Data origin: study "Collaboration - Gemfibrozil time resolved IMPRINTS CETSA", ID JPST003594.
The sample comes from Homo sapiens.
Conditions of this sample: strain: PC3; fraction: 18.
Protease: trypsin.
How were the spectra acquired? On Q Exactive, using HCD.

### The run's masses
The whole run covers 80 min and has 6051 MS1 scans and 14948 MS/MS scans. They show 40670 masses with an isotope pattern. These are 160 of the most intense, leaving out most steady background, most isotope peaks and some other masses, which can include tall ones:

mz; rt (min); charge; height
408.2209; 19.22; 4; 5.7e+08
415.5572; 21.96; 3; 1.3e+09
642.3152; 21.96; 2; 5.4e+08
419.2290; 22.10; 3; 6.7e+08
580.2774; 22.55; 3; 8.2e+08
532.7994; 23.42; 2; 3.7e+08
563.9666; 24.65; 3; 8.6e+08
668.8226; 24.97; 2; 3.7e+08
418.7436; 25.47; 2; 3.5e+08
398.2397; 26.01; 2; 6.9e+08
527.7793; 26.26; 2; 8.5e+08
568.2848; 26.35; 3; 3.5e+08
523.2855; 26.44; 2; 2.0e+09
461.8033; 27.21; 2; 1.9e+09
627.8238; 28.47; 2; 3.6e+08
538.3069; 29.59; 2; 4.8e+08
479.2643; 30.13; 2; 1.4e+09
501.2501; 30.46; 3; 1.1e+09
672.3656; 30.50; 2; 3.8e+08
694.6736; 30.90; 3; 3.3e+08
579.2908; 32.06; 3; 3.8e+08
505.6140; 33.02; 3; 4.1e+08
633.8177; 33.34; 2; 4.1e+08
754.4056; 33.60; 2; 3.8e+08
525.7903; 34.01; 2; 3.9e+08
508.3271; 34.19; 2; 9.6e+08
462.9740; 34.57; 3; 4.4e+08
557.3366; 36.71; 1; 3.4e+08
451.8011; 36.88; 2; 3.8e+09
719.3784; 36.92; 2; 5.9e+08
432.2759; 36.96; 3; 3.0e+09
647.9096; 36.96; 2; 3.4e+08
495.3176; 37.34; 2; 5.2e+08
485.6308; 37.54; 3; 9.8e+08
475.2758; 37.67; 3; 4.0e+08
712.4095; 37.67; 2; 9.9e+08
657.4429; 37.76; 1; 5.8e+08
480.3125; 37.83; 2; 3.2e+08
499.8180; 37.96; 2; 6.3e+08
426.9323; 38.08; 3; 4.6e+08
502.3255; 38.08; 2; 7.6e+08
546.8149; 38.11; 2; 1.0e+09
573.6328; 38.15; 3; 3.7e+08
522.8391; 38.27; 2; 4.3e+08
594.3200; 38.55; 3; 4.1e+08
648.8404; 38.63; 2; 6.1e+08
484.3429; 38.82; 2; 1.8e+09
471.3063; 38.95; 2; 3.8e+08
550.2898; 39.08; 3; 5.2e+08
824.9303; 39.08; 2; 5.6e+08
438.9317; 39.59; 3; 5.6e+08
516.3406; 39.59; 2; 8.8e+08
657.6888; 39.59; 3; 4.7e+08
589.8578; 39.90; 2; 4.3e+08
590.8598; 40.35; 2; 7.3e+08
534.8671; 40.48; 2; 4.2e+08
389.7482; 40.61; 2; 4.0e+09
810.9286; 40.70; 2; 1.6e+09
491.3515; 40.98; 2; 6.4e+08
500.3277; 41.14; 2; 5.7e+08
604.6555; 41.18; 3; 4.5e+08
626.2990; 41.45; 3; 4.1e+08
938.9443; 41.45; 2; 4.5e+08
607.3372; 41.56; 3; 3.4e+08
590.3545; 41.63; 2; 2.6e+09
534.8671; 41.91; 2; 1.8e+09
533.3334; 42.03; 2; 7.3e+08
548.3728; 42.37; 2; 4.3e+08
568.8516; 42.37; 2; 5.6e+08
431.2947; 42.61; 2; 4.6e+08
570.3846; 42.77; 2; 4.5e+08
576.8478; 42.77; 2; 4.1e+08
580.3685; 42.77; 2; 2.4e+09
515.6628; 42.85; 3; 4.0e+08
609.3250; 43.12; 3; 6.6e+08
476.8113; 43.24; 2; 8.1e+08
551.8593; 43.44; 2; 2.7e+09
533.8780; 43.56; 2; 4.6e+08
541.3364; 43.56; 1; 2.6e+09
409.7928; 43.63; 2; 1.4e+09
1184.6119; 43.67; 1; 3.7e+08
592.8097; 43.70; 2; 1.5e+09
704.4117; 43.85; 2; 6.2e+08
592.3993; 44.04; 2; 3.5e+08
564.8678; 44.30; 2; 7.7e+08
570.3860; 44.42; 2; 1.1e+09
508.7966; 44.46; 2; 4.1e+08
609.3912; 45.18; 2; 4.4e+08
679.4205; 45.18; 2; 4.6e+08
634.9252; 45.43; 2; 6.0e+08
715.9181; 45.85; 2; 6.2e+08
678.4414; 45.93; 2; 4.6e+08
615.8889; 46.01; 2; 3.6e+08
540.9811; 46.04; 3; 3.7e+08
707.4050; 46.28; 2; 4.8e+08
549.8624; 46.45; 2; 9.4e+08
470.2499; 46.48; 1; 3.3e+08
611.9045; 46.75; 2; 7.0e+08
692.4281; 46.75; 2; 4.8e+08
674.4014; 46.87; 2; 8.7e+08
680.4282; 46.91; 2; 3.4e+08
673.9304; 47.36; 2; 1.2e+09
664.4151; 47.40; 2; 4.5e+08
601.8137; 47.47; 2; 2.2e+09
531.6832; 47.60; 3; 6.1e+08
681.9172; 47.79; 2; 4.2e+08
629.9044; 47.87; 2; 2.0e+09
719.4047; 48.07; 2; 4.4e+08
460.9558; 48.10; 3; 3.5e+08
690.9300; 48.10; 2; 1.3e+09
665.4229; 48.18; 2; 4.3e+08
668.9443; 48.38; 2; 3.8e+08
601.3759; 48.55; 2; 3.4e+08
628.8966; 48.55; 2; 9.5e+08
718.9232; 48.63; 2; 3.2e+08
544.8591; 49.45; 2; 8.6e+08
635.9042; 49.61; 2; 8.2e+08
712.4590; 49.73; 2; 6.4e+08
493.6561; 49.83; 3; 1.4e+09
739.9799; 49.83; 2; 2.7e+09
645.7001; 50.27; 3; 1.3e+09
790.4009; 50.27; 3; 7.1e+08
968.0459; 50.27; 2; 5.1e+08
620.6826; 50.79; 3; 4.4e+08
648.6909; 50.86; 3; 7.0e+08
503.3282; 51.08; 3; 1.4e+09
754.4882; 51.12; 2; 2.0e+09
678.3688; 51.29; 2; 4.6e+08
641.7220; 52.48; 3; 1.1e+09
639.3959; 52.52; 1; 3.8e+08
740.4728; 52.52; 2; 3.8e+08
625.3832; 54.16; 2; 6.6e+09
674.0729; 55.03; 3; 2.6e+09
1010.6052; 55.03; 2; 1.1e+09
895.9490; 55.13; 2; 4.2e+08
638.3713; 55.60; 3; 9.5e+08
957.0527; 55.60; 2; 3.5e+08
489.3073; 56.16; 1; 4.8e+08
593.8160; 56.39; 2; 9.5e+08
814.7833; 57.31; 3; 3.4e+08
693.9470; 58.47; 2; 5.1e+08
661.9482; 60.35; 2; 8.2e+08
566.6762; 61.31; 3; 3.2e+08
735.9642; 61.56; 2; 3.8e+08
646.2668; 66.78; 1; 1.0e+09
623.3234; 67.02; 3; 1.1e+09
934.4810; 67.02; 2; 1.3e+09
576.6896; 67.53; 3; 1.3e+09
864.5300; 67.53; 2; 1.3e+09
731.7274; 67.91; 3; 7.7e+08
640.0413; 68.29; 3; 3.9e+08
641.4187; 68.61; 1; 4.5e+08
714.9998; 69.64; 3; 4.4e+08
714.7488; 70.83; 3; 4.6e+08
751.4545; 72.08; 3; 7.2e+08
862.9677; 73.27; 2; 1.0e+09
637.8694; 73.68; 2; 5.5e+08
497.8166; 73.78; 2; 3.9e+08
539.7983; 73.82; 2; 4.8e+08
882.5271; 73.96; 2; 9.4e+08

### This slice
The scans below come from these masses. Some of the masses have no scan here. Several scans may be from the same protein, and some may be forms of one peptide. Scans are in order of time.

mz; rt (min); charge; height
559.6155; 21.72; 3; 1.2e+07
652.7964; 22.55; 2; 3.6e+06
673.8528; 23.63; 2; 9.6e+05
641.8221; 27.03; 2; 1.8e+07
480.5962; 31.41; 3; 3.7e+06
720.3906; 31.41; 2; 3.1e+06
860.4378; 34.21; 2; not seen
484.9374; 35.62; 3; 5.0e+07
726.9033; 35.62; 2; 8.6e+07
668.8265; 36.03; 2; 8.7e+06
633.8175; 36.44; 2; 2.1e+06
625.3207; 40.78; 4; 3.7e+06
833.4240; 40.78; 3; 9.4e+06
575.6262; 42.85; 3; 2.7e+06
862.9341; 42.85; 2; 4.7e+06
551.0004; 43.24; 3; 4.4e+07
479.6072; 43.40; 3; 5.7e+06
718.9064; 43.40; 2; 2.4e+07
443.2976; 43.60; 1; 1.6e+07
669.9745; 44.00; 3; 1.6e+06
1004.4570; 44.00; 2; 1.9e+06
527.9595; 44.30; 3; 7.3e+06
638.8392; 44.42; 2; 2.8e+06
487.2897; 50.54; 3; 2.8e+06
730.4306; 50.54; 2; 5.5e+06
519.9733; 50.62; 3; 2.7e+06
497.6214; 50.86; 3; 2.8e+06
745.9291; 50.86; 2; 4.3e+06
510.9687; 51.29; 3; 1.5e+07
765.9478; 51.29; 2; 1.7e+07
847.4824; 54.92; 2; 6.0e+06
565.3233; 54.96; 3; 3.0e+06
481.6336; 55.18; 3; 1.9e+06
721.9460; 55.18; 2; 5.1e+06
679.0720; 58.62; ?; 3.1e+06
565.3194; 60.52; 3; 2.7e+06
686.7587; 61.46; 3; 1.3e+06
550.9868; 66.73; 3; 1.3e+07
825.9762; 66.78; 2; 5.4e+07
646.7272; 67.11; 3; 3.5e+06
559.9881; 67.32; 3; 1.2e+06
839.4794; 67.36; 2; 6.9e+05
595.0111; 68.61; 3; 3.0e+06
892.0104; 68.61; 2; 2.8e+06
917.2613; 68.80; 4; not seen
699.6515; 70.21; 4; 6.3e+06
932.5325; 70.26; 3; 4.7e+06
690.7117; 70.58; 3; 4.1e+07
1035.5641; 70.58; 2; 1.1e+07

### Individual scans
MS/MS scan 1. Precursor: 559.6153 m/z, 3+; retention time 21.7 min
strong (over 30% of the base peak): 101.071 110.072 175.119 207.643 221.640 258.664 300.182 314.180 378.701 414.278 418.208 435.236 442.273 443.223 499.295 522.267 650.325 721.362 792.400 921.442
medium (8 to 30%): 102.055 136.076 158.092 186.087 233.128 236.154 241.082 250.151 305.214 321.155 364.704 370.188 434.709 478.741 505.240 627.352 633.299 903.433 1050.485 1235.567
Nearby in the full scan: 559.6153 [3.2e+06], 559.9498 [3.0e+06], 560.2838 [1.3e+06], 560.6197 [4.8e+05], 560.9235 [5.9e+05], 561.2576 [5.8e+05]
Peptide candidates:
1. [TMTpro]-HGQEEAAQSPYR: high
Source protein: F-box only protein 6 (FBXO6, Q9NRD1)
Fragment assignments: 175.119 [y1 +R], 435.236 [y3 +PY], 522.267 [y4 +S], 650.325 [y5 +Q], 721.362 [y6 +A], 792.400 [y7 +A], 921.442 [y8 +E], 1050.485 [y9 +E], 1235.567 [y11 +GQ], 442.273 [b1 +[TMTpro]-H], 221.640 [b1^2+], 499.295 [b2 +G], 250.151 [b2^2+], 627.352 [b3 +Q], 314.180 [b3^2+], 378.701 [b4^2+ +E], 443.223 [b5^2+ +E], 478.741 [b6^2+ +A], 158.092 [y1-NH3], 321.155 [y2-NH3], 418.208 [y3-NH3], 505.240 [y4-NH3], 633.299 [y5-NH3], 903.433 [y8-H2O], 370.188 [b4-NH3^2+], 434.709 [b5-NH3^2+], 414.278 [a1], 186.087 [internal-GQ], 101.071 [imm(Q)], 102.055 [imm(E)], 110.072 [imm(H)], 136.076 [imm(Y)], 305.214 [tag ion]

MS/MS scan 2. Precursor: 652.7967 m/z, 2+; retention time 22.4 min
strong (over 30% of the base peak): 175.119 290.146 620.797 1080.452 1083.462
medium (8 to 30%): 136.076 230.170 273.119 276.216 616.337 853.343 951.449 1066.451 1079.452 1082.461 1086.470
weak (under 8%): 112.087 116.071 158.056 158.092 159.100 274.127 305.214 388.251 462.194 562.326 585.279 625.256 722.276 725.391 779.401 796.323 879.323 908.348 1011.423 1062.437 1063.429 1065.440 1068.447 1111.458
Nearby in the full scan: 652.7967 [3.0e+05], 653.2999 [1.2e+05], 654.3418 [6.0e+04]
Peptide candidates:
1. [TMTpro]-M[Oxidation]GGNYGDDR: high
Source protein: RNA-binding protein FUS (FUS, P35637)
Fragment assignments: 175.119 [y1 +R], 290.146 [y2 +D], 462.194 [y4 +GD], 625.256 [y5 +Y], 796.323 [y7 +GN], 853.343 [y8 +G], 158.092 [y1-NH3], 273.119 [y2-NH3], 722.276 [y6-NH3], 616.337 [b4-CH4SO], 779.401 [b5-CH4SO], 951.449 [b7-CH4SO], 620.797 [precursor-CH4SO^2+], 112.087 [imm(R-NH3)], 136.076 [imm(Y)], 305.214 [tag ion]

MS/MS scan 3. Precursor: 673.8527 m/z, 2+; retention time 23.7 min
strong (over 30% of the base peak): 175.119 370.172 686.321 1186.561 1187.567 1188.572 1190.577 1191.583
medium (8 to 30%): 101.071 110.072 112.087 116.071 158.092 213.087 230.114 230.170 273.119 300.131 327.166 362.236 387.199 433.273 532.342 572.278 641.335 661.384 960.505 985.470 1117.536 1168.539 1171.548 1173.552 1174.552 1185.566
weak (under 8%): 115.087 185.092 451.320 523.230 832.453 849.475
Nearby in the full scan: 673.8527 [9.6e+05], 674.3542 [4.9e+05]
Peptide candidates:
1. [TMTpro]-GAVENGQPDR: high
Source protein: Retinaldehyde dehydrogenase 3 (ALDH1A3, P47895)
Fragment assignments: 175.119 [y1 +R], 387.199 [y3 +PD], 572.278 [y5 +GQ], 686.321 [y6 +N], 985.470 [y9 +AVE], 362.236 [b1 +[TMTpro]-G], 433.273 [b2 +A], 532.342 [b3 +V], 661.384 [b4 +E], 832.453 [b6 +NG], 960.505 [b7 +Q], 158.092 [y1-NH3], 273.119 [y2-NH3], 370.172 [y3-NH3], 300.131 [internal-NGQ], 101.071 [imm(Q)], 112.087 [imm(R-NH3)]

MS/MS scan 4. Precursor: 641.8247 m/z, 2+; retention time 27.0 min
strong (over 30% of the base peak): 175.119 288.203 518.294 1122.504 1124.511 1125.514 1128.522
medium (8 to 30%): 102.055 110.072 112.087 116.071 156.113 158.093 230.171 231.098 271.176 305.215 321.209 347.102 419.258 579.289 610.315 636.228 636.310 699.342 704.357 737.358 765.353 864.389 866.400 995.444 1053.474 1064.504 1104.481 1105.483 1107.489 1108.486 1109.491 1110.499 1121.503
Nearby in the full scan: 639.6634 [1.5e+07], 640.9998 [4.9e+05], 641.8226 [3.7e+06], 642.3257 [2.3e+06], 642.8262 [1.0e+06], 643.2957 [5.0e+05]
Peptide candidates:
1. [TMTpro]-NC[Carbamidomethyl]GETELR: high
Source protein: DAZ-associated protein 1 (DAZAP1, Q96EP5)
Fragment assignments: 175.119 [y1 +R], 288.203 [y2 +L], 518.294 [y4 +TE], 704.357 [y6 +GE], 864.389 [y7 +C[Carbamidomethyl]], 419.258 [b1 +[TMTpro]-N], 579.289 [b2 +C[Carbamidomethyl]], 636.310 [b3 +G], 765.353 [b4 +E], 866.400 [b5 +T], 995.444 [b6 +E], 158.093 [y1-NH3], 271.176 [y2-NH3], 737.358 [a4], 231.098 [internal-ET], 347.102 [internal-C[Carbamidomethyl]GE], 102.055 [imm(E)], 112.087 [imm(R-NH3)], 305.215 [tag ion]

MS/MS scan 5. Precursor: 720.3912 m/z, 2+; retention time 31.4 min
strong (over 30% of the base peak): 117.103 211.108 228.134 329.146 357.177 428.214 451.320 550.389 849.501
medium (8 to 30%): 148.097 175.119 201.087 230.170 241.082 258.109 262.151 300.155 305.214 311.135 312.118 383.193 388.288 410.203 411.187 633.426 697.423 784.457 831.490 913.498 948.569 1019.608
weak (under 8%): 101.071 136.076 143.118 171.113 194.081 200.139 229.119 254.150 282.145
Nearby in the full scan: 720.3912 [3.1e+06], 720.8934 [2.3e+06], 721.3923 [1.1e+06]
Peptide candidates:
1. VQEAVESM[Oxidation]VK[TMTpro]: high
Source protein: Protein FAM136A (FAM136A, Q96C01)
Fragment assignments: 451.320 [y1 +K[TMTpro]], 550.389 [y2 +V], 697.423 [y3 +M[Oxidation]], 784.457 [y4 +S], 913.498 [y5 +E], 228.134 [b2 +VQ], 357.177 [b3 +E], 428.214 [b4 +A], 633.426 [y3-CH4SO], 849.501 [y5-CH4SO], 948.569 [y6-CH4SO], 1019.608 [y7-CH4SO], 211.108 [b2-NH3], 410.203 [b4-H2O], 411.187 [b4-NH3], 200.139 [a2], 143.118 [internal-AV-CO], 171.113 [internal-AV], 201.087 [internal-EA], 229.119 [internal-VE], 258.109 [internal-QE], 282.145 [internal-EAV-H2O], 300.155 [internal-EAV], 311.135 [internal-QEA-H2O], 329.146 [internal-QEA], 101.071 [imm(Q)], 305.214 [tag ion]

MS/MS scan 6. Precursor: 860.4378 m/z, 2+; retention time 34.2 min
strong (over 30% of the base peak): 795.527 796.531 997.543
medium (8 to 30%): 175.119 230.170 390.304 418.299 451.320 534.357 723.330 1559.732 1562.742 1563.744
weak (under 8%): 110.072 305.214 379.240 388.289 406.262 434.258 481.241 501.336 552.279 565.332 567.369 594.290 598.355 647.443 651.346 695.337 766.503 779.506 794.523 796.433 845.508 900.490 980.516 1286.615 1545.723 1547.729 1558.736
Peptide candidates:
1. [TMTpro]-EC[Carbamidomethyl]EPPSAGAAVTAR: medium
Source protein: Endoplasmic reticulum junction formation protein lunapark (LNPK, Q9C0E8), if the peptide is right
Fragment assignments: 175.119 [y1 +R], 900.490 [y10], 997.543 [y11 +P], 1286.615 [y13 +C[Carbamidomethyl]E], 434.258 [b1 +[TMTpro]-E], 594.290 [b2 +C[Carbamidomethyl]], 723.330 [b3 +E], 980.516 [y11-NH3], 406.262 [a1], 695.337 [a3], 481.241 [internal-PPSAGA], 305.214 [tag ion]

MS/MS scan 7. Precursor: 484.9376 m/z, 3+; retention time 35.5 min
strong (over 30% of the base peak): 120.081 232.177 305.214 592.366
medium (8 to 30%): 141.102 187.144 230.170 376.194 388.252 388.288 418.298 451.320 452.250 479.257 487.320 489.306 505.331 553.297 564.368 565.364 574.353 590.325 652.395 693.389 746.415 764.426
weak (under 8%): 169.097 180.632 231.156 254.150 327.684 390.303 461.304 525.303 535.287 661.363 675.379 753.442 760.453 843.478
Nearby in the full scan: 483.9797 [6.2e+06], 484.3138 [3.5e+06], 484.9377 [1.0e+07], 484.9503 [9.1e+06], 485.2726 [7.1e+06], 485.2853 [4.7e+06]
Peptide candidates:
1. [TMTpro]-M[Oxidation]TFTSNK[TMTpro]: high
Source protein: Cytosolic acyl coenzyme A thioester hydrolase (ACOT7, O00154) (or a close relative)
Fragment assignments: 451.320 [y1 +K[TMTpro]], 565.364 [y2 +N], 652.395 [y3 +S], 753.442 [y4 +T], 452.250 [b1 +[TMTpro]-M[Oxidation]], 553.297 [b2 +T], 535.287 [b2-H2O], 525.303 [a2], 120.081 [imm(F)], 305.214 [tag ion]

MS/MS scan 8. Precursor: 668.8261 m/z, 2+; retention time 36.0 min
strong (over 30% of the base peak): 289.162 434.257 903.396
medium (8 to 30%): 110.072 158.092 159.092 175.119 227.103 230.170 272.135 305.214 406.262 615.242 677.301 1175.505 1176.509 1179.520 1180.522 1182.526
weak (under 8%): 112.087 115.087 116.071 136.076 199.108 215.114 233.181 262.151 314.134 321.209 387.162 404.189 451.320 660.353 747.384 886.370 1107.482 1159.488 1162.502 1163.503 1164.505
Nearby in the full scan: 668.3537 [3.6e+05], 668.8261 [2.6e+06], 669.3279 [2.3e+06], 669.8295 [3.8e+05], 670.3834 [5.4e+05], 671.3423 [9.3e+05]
Peptide candidates:
1. [TMTpro]-EPESWDGGR: high
Source protein: Rho guanine nucleotide exchange factor 35 (ARHGEF35, A5YM69) (or a close relative)
Fragment assignments: 175.119 [y1 +R], 289.162 [y3 +GG], 404.189 [y4 +D], 677.301 [y6 +SW], 903.396 [y8 +PE], 434.257 [b1 +[TMTpro]-E], 660.353 [b3 +PE], 747.384 [b4 +S], 158.092 [y1-NH3], 215.114 [y2-NH3], 272.135 [y3-NH3], 387.162 [y4-NH3], 886.370 [y8-NH3], 406.262 [a1], 199.108 [internal-PE-CO], 227.103 [internal-PE], 314.134 [internal-PES], 615.242 [internal-PESWD], 112.087 [imm(R-NH3)], 159.092 [imm(W)], 305.214 [tag ion]

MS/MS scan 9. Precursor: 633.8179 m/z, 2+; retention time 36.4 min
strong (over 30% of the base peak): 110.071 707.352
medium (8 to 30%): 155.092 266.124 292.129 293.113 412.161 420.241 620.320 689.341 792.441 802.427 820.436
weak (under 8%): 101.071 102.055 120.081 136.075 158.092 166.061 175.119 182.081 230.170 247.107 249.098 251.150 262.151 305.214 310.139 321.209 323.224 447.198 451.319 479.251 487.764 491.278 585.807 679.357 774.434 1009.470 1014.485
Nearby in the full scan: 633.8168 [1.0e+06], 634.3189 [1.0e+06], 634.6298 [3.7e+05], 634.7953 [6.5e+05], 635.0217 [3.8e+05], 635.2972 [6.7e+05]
Peptide candidates:
1. [TMTpro]-DAESIHQY: high
Source protein: Puromycin-sensitive aminopeptidase (NPEPPS, P55786)
Fragment assignments: 182.081 [y1 +Y], 310.139 [y2 +Q], 447.198 [y3 +H], 420.241 [b1 +[TMTpro]-D], 491.278 [b2 +A], 620.320 [b3 +E], 707.352 [b4 +S], 820.436 [b5 +I], 479.251 [b6^2+ +H], 292.129 [y2-H2O], 293.113 [y2-NH3], 689.341 [b4-H2O], 802.427 [b5-H2O], 679.357 [a4], 792.441 [a5], 251.150 [internal-IH], 266.124 [internal-HQ], 101.071 [imm(Q)], 102.055 [imm(E)], 110.071 [imm(H)], 136.075 [imm(Y)], 305.214 [tag ion]

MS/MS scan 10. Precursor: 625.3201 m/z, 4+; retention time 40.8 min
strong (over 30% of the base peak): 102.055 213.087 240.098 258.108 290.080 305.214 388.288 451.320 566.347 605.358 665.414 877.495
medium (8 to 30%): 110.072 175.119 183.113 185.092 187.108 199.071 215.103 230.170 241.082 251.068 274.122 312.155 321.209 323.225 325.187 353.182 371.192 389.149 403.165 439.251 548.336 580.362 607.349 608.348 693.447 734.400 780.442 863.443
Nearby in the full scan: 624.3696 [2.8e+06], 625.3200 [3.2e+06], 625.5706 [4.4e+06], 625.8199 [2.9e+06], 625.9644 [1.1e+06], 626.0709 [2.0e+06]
Peptide candidates:
1. EQIC[Carbamidomethyl]EVEEGDK[TMTpro]PDVDK[TMTpro]: fairly high
Source protein: Retinaldehyde dehydrogenase 3 (ALDH1A3, P47895)
Fragment assignments: 451.320 [y1 +K[TMTpro]], 566.347 [y2 +D], 665.414 [y3 +V], 780.442 [y4 +D], 877.495 [y5 +P], 439.251 [y5^2+], 258.108 [b2 +EQ], 371.192 [b3 +I], 548.336 [y2-H2O], 240.098 [b2-H2O], 241.082 [b2-NH3], 353.182 [b3-H2O], 102.055 [a1], 312.155 [internal-PDV], 389.149 [internal-C[Carbamidomethyl]EV], 403.165 [internal-IC[Carbamidomethyl]E], 605.358 [internal-GDK[TMTpro]], 734.400 [internal-EGDK[TMTpro]], 305.214 [tag ion]

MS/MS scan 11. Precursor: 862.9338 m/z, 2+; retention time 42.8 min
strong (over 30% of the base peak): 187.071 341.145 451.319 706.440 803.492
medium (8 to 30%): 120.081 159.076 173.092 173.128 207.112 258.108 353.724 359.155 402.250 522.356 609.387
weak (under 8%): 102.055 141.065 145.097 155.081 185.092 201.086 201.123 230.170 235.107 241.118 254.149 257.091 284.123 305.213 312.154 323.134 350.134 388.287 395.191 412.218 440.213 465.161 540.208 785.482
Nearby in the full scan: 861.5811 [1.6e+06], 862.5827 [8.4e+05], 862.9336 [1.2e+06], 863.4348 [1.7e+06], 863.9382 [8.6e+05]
Peptide candidates:
1. GEATVSFDDPPSAK[TMTpro]: high
Source protein: RNA-binding protein FUS (FUS, P35637) (or a close relative)
Fragment assignments: 451.319 [y1 +K[TMTpro]], 522.356 [y2 +A], 609.387 [y3 +S], 706.440 [y4 +P], 803.492 [y5 +P], 187.071 [b2 +GE], 258.108 [b3 +A], 359.155 [b4 +T], 785.482 [y5-H2O], 341.145 [b4-H2O], 440.213 [b5-H2O], 159.076 [a2], 145.097 [internal-AT-CO], 155.081 [internal-AT-H2O], 173.092 [internal-AT], 173.128 [internal-TV-CO], 185.092 [internal-PS], 201.086 [internal-EA], 201.123 [internal-TV], 207.112 [internal-SF-CO], 235.107 [internal-SF], 350.134 [internal-SFD], 465.161 [internal-SFDD], 102.055 [imm(E)], 120.081 [imm(F)], 305.213 [tag ion]

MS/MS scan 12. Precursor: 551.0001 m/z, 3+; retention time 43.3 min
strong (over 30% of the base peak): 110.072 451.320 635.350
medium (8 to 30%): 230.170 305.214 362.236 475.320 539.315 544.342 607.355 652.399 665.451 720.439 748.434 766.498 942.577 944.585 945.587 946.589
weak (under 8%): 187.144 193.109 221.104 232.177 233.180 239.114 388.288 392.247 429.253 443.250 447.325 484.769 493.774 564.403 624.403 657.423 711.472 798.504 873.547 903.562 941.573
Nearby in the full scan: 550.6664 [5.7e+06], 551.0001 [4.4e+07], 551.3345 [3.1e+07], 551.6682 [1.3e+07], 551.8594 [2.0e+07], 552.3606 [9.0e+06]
Peptide candidates:
1. [TMTpro]-GIC[Carbamidomethyl]IHTLTK[TMTpro]: high
Source protein: F-box-like/WD repeat-containing protein TBL1XR1 (TBL1XR1, Q9BZK7)
Fragment assignments: 451.320 [y1 +K[TMTpro]], 665.451 [y3 +LT], 766.498 [y4 +T], 903.562 [y5 +H], 362.236 [b1 +[TMTpro]-G], 475.320 [b2 +I], 635.350 [b3 +C[Carbamidomethyl]], 748.434 [b4 +I], 443.250 [b5^2+ +H], 493.774 [b6^2+ +T], 484.769 [b6-H2O^2+], 447.325 [a2], 607.355 [a3], 720.439 [a4], 221.104 [internal-HT-H2O], 239.114 [internal-HT], 110.072 [imm(H)], 305.214 [tag ion]

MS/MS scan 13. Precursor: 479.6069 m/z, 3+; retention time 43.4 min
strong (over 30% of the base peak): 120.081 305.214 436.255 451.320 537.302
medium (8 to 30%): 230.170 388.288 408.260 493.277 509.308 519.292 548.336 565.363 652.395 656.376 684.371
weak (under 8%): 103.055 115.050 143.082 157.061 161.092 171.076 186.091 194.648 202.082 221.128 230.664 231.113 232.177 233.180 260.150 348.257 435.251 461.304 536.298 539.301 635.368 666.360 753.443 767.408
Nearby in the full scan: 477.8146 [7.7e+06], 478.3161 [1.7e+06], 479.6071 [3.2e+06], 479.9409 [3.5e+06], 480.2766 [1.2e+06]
Against scan 7, this peptide measures about 15.99 Da lighter. Recurring here: that scan's y1, y2, y3 and y4. Moved by the same mass: that scan's b1 to 436.255, b2 to 537.302.
Peptide candidates:
1. [TMTpro]-MTFTSNK[TMTpro]: high
Source protein: Cytosolic acyl coenzyme A thioester hydrolase (ACOT7, O00154) (or a close relative)
Fragment assignments: 451.320 [y1 +K[TMTpro]], 565.363 [y2 +N], 652.395 [y3 +S], 753.443 [y4 +T], 436.255 [b1 +[TMTpro]-M], 537.302 [b2 +T], 684.371 [b3 +F], 548.336 [y2-NH3], 635.368 [y3-NH3], 519.292 [b2-H2O], 666.360 [b3-H2O], 767.408 [b4-H2O], 408.260 [a1], 509.308 [a2], 656.376 [a3], 202.082 [internal-SN], 120.081 [imm(F)], 305.214 [tag ion]

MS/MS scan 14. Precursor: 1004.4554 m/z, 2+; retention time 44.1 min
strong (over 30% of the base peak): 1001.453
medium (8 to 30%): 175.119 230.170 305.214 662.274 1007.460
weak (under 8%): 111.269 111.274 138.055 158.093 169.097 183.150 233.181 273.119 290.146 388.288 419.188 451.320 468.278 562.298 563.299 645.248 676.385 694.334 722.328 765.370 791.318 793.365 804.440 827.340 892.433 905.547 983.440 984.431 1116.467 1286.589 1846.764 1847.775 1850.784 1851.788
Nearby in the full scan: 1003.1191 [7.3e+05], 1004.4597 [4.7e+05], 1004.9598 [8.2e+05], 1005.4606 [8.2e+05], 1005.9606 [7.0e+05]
Peptide candidates:
1. [TMTpro]-PC[Carbamidomethyl]C[Carbamidomethyl]AVDPIENEEDR: high
Source protein: E3 ubiquitin-protein ligase UBR4 (UBR4, Q5T4S7)
Fragment assignments: 175.119 [y1 +R], 290.146 [y2 +D], 419.188 [y3 +E], 662.274 [y5 +NE], 791.318 [y6 +E], 1001.453 [y8 +PI], 1286.589 [y11 +AVD], 562.298 [b2 +[TMTpro]-PC[Carbamidomethyl]], 722.328 [b3 +C[Carbamidomethyl]], 793.365 [b4 +A], 892.433 [b5 +V], 1007.460 [b6 +D], 158.093 [y1-NH3], 273.119 [y2-NH3], 645.248 [y5-NH3], 983.440 [y8-H2O], 984.431 [y8-NH3], 694.334 [a3], 765.370 [a4], 305.214 [tag ion]

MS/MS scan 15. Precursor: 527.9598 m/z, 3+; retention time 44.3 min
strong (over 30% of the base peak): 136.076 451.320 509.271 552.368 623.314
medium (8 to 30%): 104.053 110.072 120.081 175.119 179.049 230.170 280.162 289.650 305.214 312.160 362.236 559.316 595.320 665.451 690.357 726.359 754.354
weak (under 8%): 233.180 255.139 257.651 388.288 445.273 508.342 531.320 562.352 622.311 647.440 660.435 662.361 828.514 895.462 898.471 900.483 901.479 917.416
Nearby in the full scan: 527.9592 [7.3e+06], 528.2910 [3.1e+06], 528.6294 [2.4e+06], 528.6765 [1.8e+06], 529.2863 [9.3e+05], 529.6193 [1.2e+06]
Peptide candidates:
1. [TMTpro]-GM[Oxidation]NMYLTK[TMTpro]: high
Source protein: Puromycin-sensitive aminopeptidase (NPEPPS, P55786) (or a close relative)
Fragment assignments: 451.320 [y1 +K[TMTpro]], 552.368 [y2 +T], 665.451 [y3 +L], 828.514 [y4 +Y], 362.236 [b1 +[TMTpro]-G], 509.271 [b2 +M[Oxidation]], 623.314 [b3 +N], 754.354 [b4 +M], 917.416 [b5 +Y], 647.440 [y3-H2O], 445.273 [b2-CH4SO], 559.316 [b3-CH4SO], 690.357 [b4-CH4SO], 595.320 [a3], 726.359 [a4], 104.053 [imm(M)], 136.076 [imm(Y)], 305.214 [tag ion]

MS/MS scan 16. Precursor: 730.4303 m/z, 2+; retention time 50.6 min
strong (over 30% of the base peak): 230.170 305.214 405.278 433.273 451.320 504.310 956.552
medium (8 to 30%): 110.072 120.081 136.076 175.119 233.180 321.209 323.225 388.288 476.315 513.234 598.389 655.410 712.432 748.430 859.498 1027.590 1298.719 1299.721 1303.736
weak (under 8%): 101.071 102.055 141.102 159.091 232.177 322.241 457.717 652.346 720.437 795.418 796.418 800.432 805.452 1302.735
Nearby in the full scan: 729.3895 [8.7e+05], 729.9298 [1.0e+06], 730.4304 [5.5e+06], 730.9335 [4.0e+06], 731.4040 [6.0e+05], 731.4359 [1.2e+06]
Peptide candidates:
1. [TMTpro]-QAPFGGFK[TMTpro]: high
Source protein: Retinaldehyde dehydrogenase 3 (ALDH1A3, P47895)
Fragment assignments: 451.320 [y1 +K[TMTpro]], 598.389 [y2 +F], 655.410 [y3 +G], 712.432 [y4 +G], 859.498 [y5 +F], 956.552 [y6 +P], 1027.590 [y7 +A], 433.273 [b1 +[TMTpro]-Q], 504.310 [b2 +A], 748.430 [b4 +PF], 805.452 [b5 +G], 405.278 [a1], 476.315 [a2], 720.437 [a4], 101.071 [imm(Q)], 120.081 [imm(F)], 305.214 [tag ion]

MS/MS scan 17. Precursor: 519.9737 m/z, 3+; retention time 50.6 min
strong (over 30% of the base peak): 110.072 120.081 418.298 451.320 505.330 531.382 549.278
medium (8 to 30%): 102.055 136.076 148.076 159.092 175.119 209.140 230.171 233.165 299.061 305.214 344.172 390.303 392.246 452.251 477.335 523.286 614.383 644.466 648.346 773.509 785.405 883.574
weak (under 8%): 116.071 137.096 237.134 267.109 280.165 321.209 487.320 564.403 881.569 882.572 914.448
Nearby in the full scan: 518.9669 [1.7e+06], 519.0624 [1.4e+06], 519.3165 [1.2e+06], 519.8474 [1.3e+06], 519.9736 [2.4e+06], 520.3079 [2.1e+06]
Peptide candidates:
1. [TMTpro]-IILEHVSTWR: high
Source protein: COMM domain-containing protein 9 (COMMD9, Q9P000)
Fragment assignments: 175.119 [y1 +R], 549.278 [y4 +STW], 648.346 [y5 +V], 785.405 [y6 +H], 914.448 [y7 +E], 418.298 [b1 +[TMTpro]-I], 531.382 [b2 +I], 644.466 [b3 +L], 773.509 [b4 +E], 344.172 [y2-NH3], 390.303 [a1], 209.140 [internal-HV-CO], 237.134 [internal-HV], 267.109 [internal-EH], 102.055 [imm(E)], 110.072 [imm(H)], 159.092 [imm(W)], 305.214 [tag ion]

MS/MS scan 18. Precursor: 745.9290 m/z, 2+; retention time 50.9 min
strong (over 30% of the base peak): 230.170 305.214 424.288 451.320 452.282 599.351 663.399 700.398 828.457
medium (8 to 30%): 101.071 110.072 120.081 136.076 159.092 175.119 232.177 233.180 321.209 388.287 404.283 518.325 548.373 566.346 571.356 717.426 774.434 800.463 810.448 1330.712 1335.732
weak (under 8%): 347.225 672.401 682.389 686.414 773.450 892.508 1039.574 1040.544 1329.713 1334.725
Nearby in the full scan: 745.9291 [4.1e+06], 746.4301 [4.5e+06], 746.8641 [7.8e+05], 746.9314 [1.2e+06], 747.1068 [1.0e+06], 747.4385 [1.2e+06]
Peptide candidates:
1. [TMTpro]-FFTQPDK[TMTpro]: high
Source protein: Sister chromatid cohesion protein PDS5 homolog B (PDS5B, Q9NTI5)
Fragment assignments: 451.320 [y1 +K[TMTpro]], 566.346 [y2 +D], 663.399 [y3 +P], 892.508 [y5 +TQ], 1039.574 [y6 +F], 452.282 [b1 +[TMTpro]-F], 599.351 [b2 +F], 700.398 [b3 +T], 828.457 [b4 +Q], 1040.544 [b6 +PD], 773.450 [y4-H2O], 774.434 [y4-NH3], 682.389 [b3-H2O], 810.448 [b4-H2O], 424.288 [a1], 571.356 [a2], 672.401 [a3], 800.463 [a4], 101.071 [imm(Q)], 120.081 [imm(F)], 305.214 [tag ion]

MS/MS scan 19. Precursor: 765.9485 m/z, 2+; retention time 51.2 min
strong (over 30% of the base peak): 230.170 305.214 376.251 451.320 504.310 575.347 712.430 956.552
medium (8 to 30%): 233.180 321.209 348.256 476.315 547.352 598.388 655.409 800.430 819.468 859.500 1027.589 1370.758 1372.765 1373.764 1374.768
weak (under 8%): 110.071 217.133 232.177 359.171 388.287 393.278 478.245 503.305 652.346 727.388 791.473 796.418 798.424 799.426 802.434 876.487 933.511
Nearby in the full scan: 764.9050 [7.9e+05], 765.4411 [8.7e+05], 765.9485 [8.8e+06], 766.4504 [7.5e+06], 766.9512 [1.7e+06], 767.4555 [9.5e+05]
Compared with scan 16, the neutral mass is about 71.04 Da heavier. The peaks in common include scan 16's y1, y2, y3, y4, y5, y6 and y7. Moved by the same mass: that scan's b1 to 504.310 (b2 here), b2 to 575.347 (b3 here), b4 to 819.468 (b5 here), b5 to 876.487 (b6 here).
Peptide candidates:
1. [TMTpro]-AQAPFGGFK[TMTpro]: high
Source protein: Retinaldehyde dehydrogenase 3 (ALDH1A3, P47895)
Fragment assignments: 451.320 [y1 +K[TMTpro]], 598.388 [y2 +F], 655.409 [y3 +G], 712.430 [y4 +G], 859.500 [y5 +F], 956.552 [y6 +P], 1027.589 [y7 +A], 376.251 [b1 +[TMTpro]-A], 504.310 [b2 +Q], 575.347 [b3 +A], 819.468 [b5 +PF], 876.487 [b6 +G], 933.511 [b7 +G], 802.434 [b5-NH3], 348.256 [a1], 476.315 [a2], 547.352 [a3], 791.473 [a5], 359.171 [internal-PFGG], 305.214 [tag ion]

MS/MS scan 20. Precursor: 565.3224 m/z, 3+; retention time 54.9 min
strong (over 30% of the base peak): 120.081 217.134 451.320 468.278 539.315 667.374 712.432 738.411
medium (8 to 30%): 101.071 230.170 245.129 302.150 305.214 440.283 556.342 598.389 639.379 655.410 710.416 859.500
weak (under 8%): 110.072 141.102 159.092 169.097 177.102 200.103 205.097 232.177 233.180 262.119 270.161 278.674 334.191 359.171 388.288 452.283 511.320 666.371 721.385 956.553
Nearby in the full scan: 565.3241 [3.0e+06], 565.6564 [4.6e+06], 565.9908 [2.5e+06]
Compared with scan 19, this peptide measures about 163.06 Da heavier. Shared peaks include that scan's y1, y2, y3, y4, y5 and y6. Shifted by that mass: scan 19's b1 to 539.315 (b2 here), b2 to 667.374 (b3 here), b3 to 738.411 (b4 here).
Peptide candidates:
1. [TMTpro]-YAQAPFGGFK[TMTpro]: high
Source protein: Retinaldehyde dehydrogenase 3 (ALDH1A3, P47895)
Fragment assignments: 451.320 [y1 +K[TMTpro]], 598.389 [y2 +F], 655.410 [y3 +G], 712.432 [y4 +G], 859.500 [y5 +F], 956.553 [y6 +P], 468.278 [b1 +[TMTpro]-Y], 539.315 [b2 +A], 667.374 [b3 +Q], 738.411 [b4 +A], 721.385 [b4-NH3], 440.283 [a1], 511.320 [a2], 639.379 [a3], 710.416 [a4], 141.102 [internal-AP-CO], 169.097 [internal-AP], 177.102 [internal-FG-CO], 200.103 [internal-AQ], 205.097 [internal-FG], 217.134 [internal-PF-CO], 245.129 [internal-PF], 262.119 [internal-FGG], 302.150 [internal-PFG], 359.171 [internal-PFGG], 101.071 [imm(Q)], 120.081 [imm(F)], 305.214 [tag ion]

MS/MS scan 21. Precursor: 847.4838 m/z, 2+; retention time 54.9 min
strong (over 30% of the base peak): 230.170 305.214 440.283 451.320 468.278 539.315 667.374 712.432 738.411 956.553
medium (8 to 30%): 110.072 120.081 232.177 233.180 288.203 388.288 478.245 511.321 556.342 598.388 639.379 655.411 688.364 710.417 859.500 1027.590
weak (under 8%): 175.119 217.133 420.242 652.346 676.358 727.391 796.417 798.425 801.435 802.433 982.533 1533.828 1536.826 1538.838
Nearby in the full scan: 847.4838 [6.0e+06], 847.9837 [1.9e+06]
Same neutral mass as scan 20, at another charge and at about the same time. Shared peaks include that scan's b3, b4, y1, y2, y3, y4, y5 and y6.
Peptide candidates:
1. [TMTpro]-YAQAPFGGFK[TMTpro]: high
Source protein: Retinaldehyde dehydrogenase 3 (ALDH1A3, P47895)
Fragment assignments: 451.320 [y1 +K[TMTpro]], 598.388 [y2 +F], 655.411 [y3 +G], 712.432 [y4 +G], 859.500 [y5 +F], 956.553 [y6 +P], 1027.590 [y7 +A], 468.278 [b1 +[TMTpro]-Y], 539.315 [b2 +A], 667.374 [b3 +Q], 738.411 [b4 +A], 982.533 [b6 +PF], 440.283 [a1], 511.321 [a2], 639.379 [a3], 710.417 [a4], 120.081 [imm(F)], 305.214 [tag ion]

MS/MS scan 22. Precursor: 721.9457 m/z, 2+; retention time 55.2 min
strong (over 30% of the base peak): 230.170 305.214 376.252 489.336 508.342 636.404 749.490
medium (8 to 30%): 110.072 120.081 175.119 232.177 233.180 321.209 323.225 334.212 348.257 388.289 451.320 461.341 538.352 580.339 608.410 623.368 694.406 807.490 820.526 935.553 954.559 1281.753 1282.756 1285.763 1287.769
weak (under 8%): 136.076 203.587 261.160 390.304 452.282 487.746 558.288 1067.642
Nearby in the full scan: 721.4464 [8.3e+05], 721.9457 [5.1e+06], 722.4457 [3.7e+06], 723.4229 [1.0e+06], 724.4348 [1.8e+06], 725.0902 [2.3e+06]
Peptide candidates:
1. [TMTpro]-AIFLADGK[TMTpro]: high
Source protein: Coronin-1B (CORO1B, Q9BR76)
Fragment assignments: 451.320 [y1 +K[TMTpro]], 508.342 [y2 +G], 623.368 [y3 +D], 694.406 [y4 +A], 807.490 [y5 +L], 954.559 [y6 +F], 1067.642 [y7 +I], 376.252 [b1 +[TMTpro]-A], 489.336 [b2 +I], 636.404 [b3 +F], 749.490 [b4 +L], 820.526 [b5 +A], 935.553 [b6 +D], 348.257 [a1], 461.341 [a2], 608.410 [a3], 261.160 [internal-IF], 120.081 [imm(F)], 305.214 [tag ion]

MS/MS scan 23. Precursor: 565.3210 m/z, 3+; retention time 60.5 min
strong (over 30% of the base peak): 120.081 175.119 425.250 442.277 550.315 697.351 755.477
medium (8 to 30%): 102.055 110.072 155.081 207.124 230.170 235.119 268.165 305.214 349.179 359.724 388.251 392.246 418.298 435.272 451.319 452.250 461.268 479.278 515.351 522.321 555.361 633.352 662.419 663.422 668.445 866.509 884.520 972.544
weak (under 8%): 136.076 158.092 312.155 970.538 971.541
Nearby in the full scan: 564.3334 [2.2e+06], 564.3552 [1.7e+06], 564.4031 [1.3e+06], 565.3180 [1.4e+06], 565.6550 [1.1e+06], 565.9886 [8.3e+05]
Peptide candidates:
1. [TMTpro]-SSAM[Oxidation]LESLLPGIR: high
Source protein: Puromycin-sensitive aminopeptidase (NPEPPS, P55786)
Fragment assignments: 175.119 [y1 +R], 442.277 [y4 +PGI], 555.361 [y5 +L], 668.445 [y6 +L], 755.477 [y7 +S], 884.520 [y8 +E], 392.246 [b1 +[TMTpro]-S], 479.278 [b2 +S], 550.315 [b3 +A], 697.351 [b4 +M[Oxidation]], 158.092 [y1-NH3], 425.250 [y4-NH3], 866.509 [y8-H2O], 461.268 [b2-H2O], 633.352 [b4-CH4SO], 522.321 [a3], 155.081 [internal-PG], 268.165 [internal-LPG], 102.055 [imm(E)], 305.214 [tag ion]

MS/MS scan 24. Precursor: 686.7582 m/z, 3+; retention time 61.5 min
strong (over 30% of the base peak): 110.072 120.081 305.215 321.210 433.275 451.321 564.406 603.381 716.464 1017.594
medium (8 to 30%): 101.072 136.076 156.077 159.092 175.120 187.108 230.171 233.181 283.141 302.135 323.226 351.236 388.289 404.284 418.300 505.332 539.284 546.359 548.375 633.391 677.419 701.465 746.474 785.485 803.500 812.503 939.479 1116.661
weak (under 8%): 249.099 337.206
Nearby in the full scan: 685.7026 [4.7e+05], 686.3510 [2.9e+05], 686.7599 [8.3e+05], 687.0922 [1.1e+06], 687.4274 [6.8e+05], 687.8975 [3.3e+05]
Peptide candidates:
1. [TMTpro]-QLGLSVDVLQHLK[TMTpro]: high
Source protein: Protein YAE1 homolog (YAE1, Q9NRH1)
Fragment assignments: 451.321 [y1 +K[TMTpro]], 564.406 [y2 +L], 701.465 [y3 +H], 351.236 [y3^2+], 433.275 [b1 +[TMTpro]-Q], 546.359 [b2 +L], 603.381 [b3 +G], 716.464 [b4 +L], 803.500 [b5 +S], 1017.594 [b7 +VD], 1116.661 [b8 +V], 812.503 [y4-NH3], 785.485 [b5-H2O], 187.108 [internal-SV], 302.135 [internal-SVD], 101.072 [imm(Q)], 110.072 [imm(H)], 305.215 [tag ion]

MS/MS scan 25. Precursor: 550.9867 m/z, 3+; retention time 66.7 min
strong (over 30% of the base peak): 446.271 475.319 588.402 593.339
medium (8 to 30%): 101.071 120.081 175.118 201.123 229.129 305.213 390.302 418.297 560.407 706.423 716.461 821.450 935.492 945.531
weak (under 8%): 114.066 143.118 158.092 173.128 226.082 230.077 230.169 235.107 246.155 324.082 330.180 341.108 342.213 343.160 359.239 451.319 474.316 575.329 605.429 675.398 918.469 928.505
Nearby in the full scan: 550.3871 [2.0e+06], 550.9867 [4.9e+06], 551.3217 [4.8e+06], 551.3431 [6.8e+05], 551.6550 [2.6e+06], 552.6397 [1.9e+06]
Peptide candidates:
1. [TMTpro]-LGLQNDLFSLAR: high
Source protein: Puromycin-sensitive aminopeptidase (NPEPPS, P55786)
Fragment assignments: 175.118 [y1 +R], 246.155 [y2 +A], 359.239 [y3 +L], 446.271 [y4 +S], 593.339 [y5 +F], 706.423 [y6 +L], 821.450 [y7 +D], 935.492 [y8 +N], 418.297 [b1 +[TMTpro]-L], 475.319 [b2 +G], 588.402 [b3 +L], 716.461 [b4 +Q], 945.531 [b6 +ND], 158.092 [y1-NH3], 229.129 [y2-NH3], 342.213 [y3-NH3], 575.329 [y5-H2O], 918.469 [y8-NH3], 928.505 [b6-NH3], 390.302 [a1], 560.407 [a3], 173.128 [internal-SL-CO], 201.123 [internal-SL], 230.077 [internal-ND], 235.107 [internal-FS], 343.160 [internal-NDL], 101.071 [imm(Q)], 120.081 [imm(F)], 305.213 [tag ion]

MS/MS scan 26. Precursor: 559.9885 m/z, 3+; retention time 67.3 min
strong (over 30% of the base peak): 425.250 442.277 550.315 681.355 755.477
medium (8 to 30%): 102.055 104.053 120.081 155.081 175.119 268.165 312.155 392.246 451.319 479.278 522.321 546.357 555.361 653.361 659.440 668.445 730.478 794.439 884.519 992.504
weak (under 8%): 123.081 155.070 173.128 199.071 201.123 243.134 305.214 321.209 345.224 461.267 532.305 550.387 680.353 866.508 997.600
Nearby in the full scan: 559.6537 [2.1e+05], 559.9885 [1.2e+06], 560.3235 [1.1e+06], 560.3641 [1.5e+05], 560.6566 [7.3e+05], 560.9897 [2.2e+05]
Relative to scan 23, the neutral mass is about 16.00 Da lighter. Shared peaks include scan 23's b2, b3, y1, y4, y5, y6, y7 and y8. Shifted by that mass: scan 23's b4 to 681.355.
Peptide candidates:
1. [TMTpro]-SSAMLESLLPGIR: high
Source protein: Puromycin-sensitive aminopeptidase (NPEPPS, P55786)
Fragment assignments: 175.119 [y1 +R], 345.224 [y3 +GI], 442.277 [y4 +P], 555.361 [y5 +L], 668.445 [y6 +L], 755.477 [y7 +S], 884.519 [y8 +E], 997.600 [y9 +L], 392.246 [b1 +[TMTpro]-S], 479.278 [b2 +S], 550.315 [b3 +A], 681.355 [b4 +M], 794.439 [b5 +L], 425.250 [y4-NH3], 866.508 [y8-H2O], 461.267 [b2-H2O], 532.305 [b3-H2O], 992.504 [b7-H2O], 522.321 [a3], 653.361 [a4], 155.081 [internal-PG], 173.128 [internal-SL-CO], 201.123 [internal-SL], 243.134 [internal-LE], 268.165 [internal-LPG], 102.055 [imm(E)], 104.053 [imm(M)], 305.214 [tag ion]

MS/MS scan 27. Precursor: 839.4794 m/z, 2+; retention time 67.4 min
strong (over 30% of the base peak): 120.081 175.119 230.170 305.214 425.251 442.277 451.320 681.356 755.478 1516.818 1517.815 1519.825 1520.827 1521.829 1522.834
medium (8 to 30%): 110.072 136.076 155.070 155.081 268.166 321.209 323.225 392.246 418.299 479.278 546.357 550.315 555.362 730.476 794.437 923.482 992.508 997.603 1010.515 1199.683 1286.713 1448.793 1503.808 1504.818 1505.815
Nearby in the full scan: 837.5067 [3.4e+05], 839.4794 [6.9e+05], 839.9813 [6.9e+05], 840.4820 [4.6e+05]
The same neutral mass as scan 26, at another charge and at about the same time. Shared peaks include scan 26's b3, b4, b5, y1, y4, y5, y7 and y9.
Peptide candidates:
1. [TMTpro]-SSAMLESLLPGIR: high
Source protein: Puromycin-sensitive aminopeptidase (NPEPPS, P55786)
Fragment assignments: 175.119 [y1 +R], 442.277 [y4 +PGI], 555.362 [y5 +L], 755.478 [y7 +SL], 997.603 [y9 +LE], 1199.683 [y11 +AM], 1286.713 [y12 +S], 392.246 [b1 +[TMTpro]-S], 479.278 [b2 +S], 550.315 [b3 +A], 681.356 [b4 +M], 794.437 [b5 +L], 923.482 [b6 +E], 1010.515 [b7 +S], 425.251 [y4-NH3], 992.508 [b7-H2O], 268.166 [internal-LPG], 305.214 [tag ion]

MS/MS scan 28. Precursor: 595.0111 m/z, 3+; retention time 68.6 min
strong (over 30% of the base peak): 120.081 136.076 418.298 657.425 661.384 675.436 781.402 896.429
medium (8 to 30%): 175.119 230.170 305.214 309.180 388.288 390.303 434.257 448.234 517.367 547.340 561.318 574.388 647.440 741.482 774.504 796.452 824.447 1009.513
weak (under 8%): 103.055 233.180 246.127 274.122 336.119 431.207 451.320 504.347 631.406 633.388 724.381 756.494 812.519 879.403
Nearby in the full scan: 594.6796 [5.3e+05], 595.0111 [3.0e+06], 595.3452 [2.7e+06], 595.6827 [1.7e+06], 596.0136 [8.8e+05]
Peptide candidates:
1. [TMTpro]-LVGTVLN[Deamidated]GYLC[Carbamidomethyl]LR: fairly high
Source protein: E3 ubiquitin-protein ligase UBR4 (UBR4, Q5T4S7)
Fragment assignments: 175.119 [y1 +R], 448.234 [y3 +C[Carbamidomethyl]L], 561.318 [y4 +L], 724.381 [y5 +Y], 781.402 [y6 +G], 896.429 [y7 +N[Deamidated]], 1009.513 [y8 +L], 418.298 [b1 +[TMTpro]-L], 517.367 [b2 +V], 574.388 [b3 +G], 675.436 [b4 +T], 774.504 [b5 +V], 431.207 [y3-NH3], 879.403 [y7-NH3], 657.425 [b4-H2O], 756.494 [b5-H2O], 390.303 [a1], 647.440 [a4], 246.127 [internal-LC[Carbamidomethyl]-CO], 274.122 [internal-LC[Carbamidomethyl]], 336.119 [internal-N[Deamidated]GY], 136.076 [imm(Y)], 305.214 [tag ion]

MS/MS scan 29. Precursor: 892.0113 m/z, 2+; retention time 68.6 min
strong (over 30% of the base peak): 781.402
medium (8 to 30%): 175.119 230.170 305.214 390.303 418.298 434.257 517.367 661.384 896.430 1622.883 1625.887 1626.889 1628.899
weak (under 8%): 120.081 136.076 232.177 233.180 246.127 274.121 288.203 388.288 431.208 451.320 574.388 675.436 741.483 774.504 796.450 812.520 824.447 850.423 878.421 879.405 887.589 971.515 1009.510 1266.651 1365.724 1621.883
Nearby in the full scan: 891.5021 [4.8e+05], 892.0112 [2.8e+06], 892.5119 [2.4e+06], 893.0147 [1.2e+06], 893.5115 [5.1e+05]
Same neutral mass as scan 28, in a different charge state and at about the same time. Recurring here: scan 28's b2, b3, b4, b5, y1, y6, y7 and y8.
Peptide candidates:
1. [TMTpro]-LVGTVLN[Deamidated]GYLC[Carbamidomethyl]LR: high
Source protein: E3 ubiquitin-protein ligase UBR4 (UBR4, Q5T4S7)
Fragment assignments: 175.119 [y1 +R], 288.203 [y2 +L], 781.402 [y6], 896.430 [y7 +N[Deamidated]], 1009.510 [y8 +L], 1266.651 [y11 +GTV], 1365.724 [y12 +V], 418.298 [b1 +[TMTpro]-L], 517.367 [b2 +V], 574.388 [b3 +G], 675.436 [b4 +T], 774.504 [b5 +V], 887.589 [b6 +L], 431.208 [y3-NH3], 879.405 [y7-NH3], 390.303 [a1], 246.127 [internal-LC[Carbamidomethyl]-CO], 274.121 [internal-LC[Carbamidomethyl]], 136.076 [imm(Y)], 305.214 [tag ion]

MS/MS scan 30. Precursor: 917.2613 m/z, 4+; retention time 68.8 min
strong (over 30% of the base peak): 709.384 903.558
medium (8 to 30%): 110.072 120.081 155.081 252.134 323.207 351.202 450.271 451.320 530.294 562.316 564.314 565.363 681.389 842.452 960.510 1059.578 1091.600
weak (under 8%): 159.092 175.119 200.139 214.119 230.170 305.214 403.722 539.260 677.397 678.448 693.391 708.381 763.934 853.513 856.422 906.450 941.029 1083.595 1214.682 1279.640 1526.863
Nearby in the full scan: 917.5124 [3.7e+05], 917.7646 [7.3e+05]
Peptide candidates:
1. [TMTpro]-EAGFPPGVVNIVPGFGPTVGAAISSHPQINK[TMTpro]: fairly high
Source protein: Retinaldehyde dehydrogenase 3 (ALDH1A3, P47895)
Fragment assignments: 451.320 [y1 +K[TMTpro]], 565.363 [y2 +N], 678.448 [y3 +I], 903.558 [y5 +PQ], 1214.682 [y8 +SSH], 1526.863 [y12], 763.934 [y12^2+], 941.029 [y16^2+], 1091.600 [y19^2+ +PGF], 562.316 [b3 +[TMTpro]-EAG], 709.384 [b4 +F], 960.510 [b7 +PPG], 1059.578 [b8 +V], 681.389 [a4], 155.081 [internal-PG], 214.119 [internal-VN], 252.134 [internal-PPG], 351.202 [internal-PPGV], 450.271 [internal-PPGVV], 564.314 [internal-PPGVVN], 110.072 [imm(H)], 120.081 [imm(F)], 305.214 [tag ion]

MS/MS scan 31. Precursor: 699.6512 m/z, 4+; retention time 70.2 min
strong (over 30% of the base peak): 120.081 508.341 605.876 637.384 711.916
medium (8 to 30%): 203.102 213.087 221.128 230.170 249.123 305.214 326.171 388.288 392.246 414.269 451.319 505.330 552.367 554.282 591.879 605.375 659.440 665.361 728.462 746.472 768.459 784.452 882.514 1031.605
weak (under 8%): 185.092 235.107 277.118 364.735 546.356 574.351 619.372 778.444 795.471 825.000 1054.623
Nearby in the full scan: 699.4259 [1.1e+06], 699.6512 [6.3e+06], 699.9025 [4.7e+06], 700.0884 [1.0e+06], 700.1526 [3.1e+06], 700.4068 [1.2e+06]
Peptide candidates:
1. [TMTpro]-SLC[Carbamidomethyl]LK[TMTpro]PDLLDFTFEGK[TMTpro]: high
Source protein: Puromycin-sensitive aminopeptidase (NPEPPS, P55786) (or a close relative)
Fragment assignments: 451.319 [y1 +K[TMTpro]], 508.341 [y2 +G], 637.384 [y3 +E], 784.452 [y4 +F], 392.246 [b1 +[TMTpro]-S], 505.330 [b2 +L], 665.361 [b3 +C[Carbamidomethyl]], 778.444 [b4 +L], 605.876 [b5^2+ +K[TMTpro]], 711.916 [b7^2+ +PD], 768.459 [b8^2+ +L], 825.000 [b9^2+ +L], 882.514 [b10^2+ +D], 619.372 [y3-H2O], 185.092 [internal-PD-CO], 213.087 [internal-PD], 221.128 [internal-FT-CO], 249.123 [internal-FT], 277.118 [internal-FE], 326.171 [internal-PDL], 554.282 [internal-PDLLD], 120.081 [imm(F)], 305.214 [tag ion]

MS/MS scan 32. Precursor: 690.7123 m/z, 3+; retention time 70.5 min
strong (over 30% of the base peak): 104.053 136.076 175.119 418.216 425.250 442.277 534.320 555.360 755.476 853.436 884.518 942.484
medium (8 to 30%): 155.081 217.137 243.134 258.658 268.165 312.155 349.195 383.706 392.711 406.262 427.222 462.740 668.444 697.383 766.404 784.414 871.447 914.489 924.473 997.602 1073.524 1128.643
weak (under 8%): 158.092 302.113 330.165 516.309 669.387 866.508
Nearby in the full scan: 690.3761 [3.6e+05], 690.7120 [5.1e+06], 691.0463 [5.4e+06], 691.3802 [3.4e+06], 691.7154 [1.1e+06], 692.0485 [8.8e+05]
Against scan 27, the neutral mass is about 392.17 Da heavier. The peaks in common include scan 27's y1, y4, y5, y7 and y9. Moved by the same mass: that scan's b1 to 784.414 (b4 here), b2 to 871.447 (b5 here), b3 to 942.484 (b6 here), b4 to 1073.524 (b7 here).
Peptide candidates:
1. [TMTpro]-TQYSSAMLESLLPGIR: high
Source protein: Puromycin-sensitive aminopeptidase (NPEPPS, P55786)
Fragment assignments: 175.119 [y1 +R], 442.277 [y4 +PGI], 555.360 [y5 +L], 668.444 [y6 +L], 755.476 [y7 +S], 884.518 [y8 +E], 997.602 [y9 +L], 1128.643 [y10 +M], 406.262 [b1 +[TMTpro]-T], 534.320 [b2 +Q], 697.383 [b3 +Y], 784.414 [b4 +S], 871.447 [b5 +S], 942.484 [b6 +A], 1073.524 [b7 +M], 158.092 [y1-NH3], 425.250 [y4-NH3], 866.508 [y8-H2O], 516.309 [b2-H2O], 766.404 [b4-H2O], 853.436 [b5-H2O], 924.473 [b6-H2O], 669.387 [a3], 914.489 [a6], 155.081 [internal-PG], 243.134 [internal-LE], 268.165 [internal-LPG], 312.155 [internal-LES-H2O], 330.165 [internal-LES], 104.053 [imm(M)], 136.076 [imm(Y)]

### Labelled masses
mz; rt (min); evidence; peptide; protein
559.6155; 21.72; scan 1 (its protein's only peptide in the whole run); [TMTpro]-HGQEEAAQSPYR; FBXO6 (rests on one peptide)
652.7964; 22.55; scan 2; [TMTpro]-M[Oxidation]GGNYGDDR; FUS
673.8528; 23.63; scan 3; [TMTpro]-GAVENGQPDR; ALDH1A3
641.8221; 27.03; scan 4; [TMTpro]-NC[Carbamidomethyl]GETELR; DAZAP1
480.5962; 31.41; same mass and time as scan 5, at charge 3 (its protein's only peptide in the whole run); VQEAVESM[Oxidation]VK[TMTpro]; FAM136A (rests on one peptide)
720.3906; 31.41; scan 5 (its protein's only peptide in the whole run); VQEAVESM[Oxidation]VK[TMTpro]; FAM136A (rests on one peptide)
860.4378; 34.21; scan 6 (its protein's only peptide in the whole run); [TMTpro]-EC[Carbamidomethyl]EPPSAGAAVTAR (uncertain); LNPK, if the peptide is right (rests on one peptide)
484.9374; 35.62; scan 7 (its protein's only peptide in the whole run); [TMTpro]-M[Oxidation]TFTSNK[TMTpro]; ACOT7 (or a close relative) (rests on one peptide)
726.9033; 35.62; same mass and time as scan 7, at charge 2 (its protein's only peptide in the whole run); [TMTpro]-M[Oxidation]TFTSNK[TMTpro]; ACOT7 (or a close relative) (rests on one peptide)
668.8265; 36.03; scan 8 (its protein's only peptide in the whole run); [TMTpro]-EPESWDGGR; ARHGEF35 (or a close relative) (rests on one peptide)
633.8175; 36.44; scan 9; [TMTpro]-DAESIHQY; NPEPPS
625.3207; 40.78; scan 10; EQIC[Carbamidomethyl]EVEEGDK[TMTpro]PDVDK[TMTpro]; ALDH1A3
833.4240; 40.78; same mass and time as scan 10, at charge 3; EQIC[Carbamidomethyl]EVEEGDK[TMTpro]PDVDK[TMTpro]; ALDH1A3
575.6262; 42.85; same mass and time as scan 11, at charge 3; GEATVSFDDPPSAK[TMTpro]; FUS (or a close relative)
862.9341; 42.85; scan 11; GEATVSFDDPPSAK[TMTpro]; FUS (or a close relative)
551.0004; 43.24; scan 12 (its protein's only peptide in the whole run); [TMTpro]-GIC[Carbamidomethyl]IHTLTK[TMTpro]; TBL1XR1 (rests on one peptide)
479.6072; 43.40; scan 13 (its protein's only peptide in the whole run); [TMTpro]-MTFTSNK[TMTpro]; ACOT7 (or a close relative) (rests on one peptide)
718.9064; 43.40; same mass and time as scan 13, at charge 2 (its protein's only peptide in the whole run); [TMTpro]-MTFTSNK[TMTpro]; ACOT7 (or a close relative) (rests on one peptide)
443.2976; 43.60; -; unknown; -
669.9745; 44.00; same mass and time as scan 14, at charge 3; [TMTpro]-PC[Carbamidomethyl]C[Carbamidomethyl]AVDPIENEEDR; UBR4
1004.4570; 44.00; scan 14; [TMTpro]-PC[Carbamidomethyl]C[Carbamidomethyl]AVDPIENEEDR; UBR4
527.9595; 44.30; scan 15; [TMTpro]-GM[Oxidation]NMYLTK[TMTpro]; NPEPPS (or a close relative)
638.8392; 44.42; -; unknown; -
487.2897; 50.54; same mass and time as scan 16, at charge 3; [TMTpro]-QAPFGGFK[TMTpro]; ALDH1A3
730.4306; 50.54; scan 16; [TMTpro]-QAPFGGFK[TMTpro]; ALDH1A3
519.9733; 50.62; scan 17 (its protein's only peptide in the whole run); [TMTpro]-IILEHVSTWR; COMMD9 (rests on one peptide)
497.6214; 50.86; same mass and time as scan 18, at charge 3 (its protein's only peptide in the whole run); [TMTpro]-FFTQPDK[TMTpro]; PDS5B (rests on one peptide)
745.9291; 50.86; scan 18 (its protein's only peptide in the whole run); [TMTpro]-FFTQPDK[TMTpro]; PDS5B (rests on one peptide)
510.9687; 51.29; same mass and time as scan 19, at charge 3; [TMTpro]-AQAPFGGFK[TMTpro]; ALDH1A3
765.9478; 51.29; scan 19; [TMTpro]-AQAPFGGFK[TMTpro]; ALDH1A3
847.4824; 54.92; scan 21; [TMTpro]-YAQAPFGGFK[TMTpro]; ALDH1A3
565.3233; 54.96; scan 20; [TMTpro]-YAQAPFGGFK[TMTpro]; ALDH1A3
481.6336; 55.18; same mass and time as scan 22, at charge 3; [TMTpro]-AIFLADGK[TMTpro]; CORO1B
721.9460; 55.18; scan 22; [TMTpro]-AIFLADGK[TMTpro]; CORO1B
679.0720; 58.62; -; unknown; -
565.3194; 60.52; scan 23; [TMTpro]-SSAM[Oxidation]LESLLPGIR; NPEPPS
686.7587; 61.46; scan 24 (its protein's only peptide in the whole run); [TMTpro]-QLGLSVDVLQHLK[TMTpro]; YAE1 (rests on one peptide)
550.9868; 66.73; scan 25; [TMTpro]-LGLQNDLFSLAR; NPEPPS
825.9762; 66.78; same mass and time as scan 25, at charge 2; [TMTpro]-LGLQNDLFSLAR; NPEPPS
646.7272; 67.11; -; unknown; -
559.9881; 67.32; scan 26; [TMTpro]-SSAMLESLLPGIR; NPEPPS
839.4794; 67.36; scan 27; [TMTpro]-SSAMLESLLPGIR; NPEPPS
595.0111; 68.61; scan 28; [TMTpro]-LVGTVLN[Deamidated]GYLC[Carbamidomethyl]LR; UBR4
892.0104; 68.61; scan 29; [TMTpro]-LVGTVLN[Deamidated]GYLC[Carbamidomethyl]LR; UBR4
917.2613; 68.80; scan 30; [TMTpro]-EAGFPPGVVNIVPGFGPTVGAAISSHPQINK[TMTpro]; ALDH1A3
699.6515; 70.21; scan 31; [TMTpro]-SLC[Carbamidomethyl]LK[TMTpro]PDLLDFTFEGK[TMTpro]; NPEPPS (or a close relative)
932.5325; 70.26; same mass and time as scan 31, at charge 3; [TMTpro]-SLC[Carbamidomethyl]LK[TMTpro]PDLLDFTFEGK[TMTpro]; NPEPPS (or a close relative)
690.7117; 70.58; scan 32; [TMTpro]-TQYSSAMLESLLPGIR; NPEPPS
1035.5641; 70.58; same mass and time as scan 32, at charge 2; [TMTpro]-TQYSSAMLESLLPGIR; NPEPPS

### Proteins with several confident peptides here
- Scans 2 and 11: 2 peptides of RNA-binding protein FUS (FUS, P35637). These scans cover residues 335-348 and 464-472 of its 526 residues. 1 of the peptides could also come from a close relative.
- Scans 3, 10, 16, 19, 20, 21 and 30: 6 peptides of Retinaldehyde dehydrogenase 3 (ALDH1A3, P47895). These scans cover residues 6-15, 58-73, 222-252 and 472-481 of its 512 residues.
- Scans 9, 15, 23, 25, 26, 27, 31 and 32: 6 peptides of Puromycin-sensitive aminopeptidase (NPEPPS, P55786). These scans cover residues 64-79, 460-467, 591-606, 616-627 and 901-908 of its 919 residues. 2 of the peptides could also come from a close relative.
- Scans 14, 28 and 29: 2 peptides of E3 ubiquitin-protein ligase UBR4 (UBR4, Q5T4S7). These scans cover residues 3719-3732 and 4262-4274 of its 5183 residues.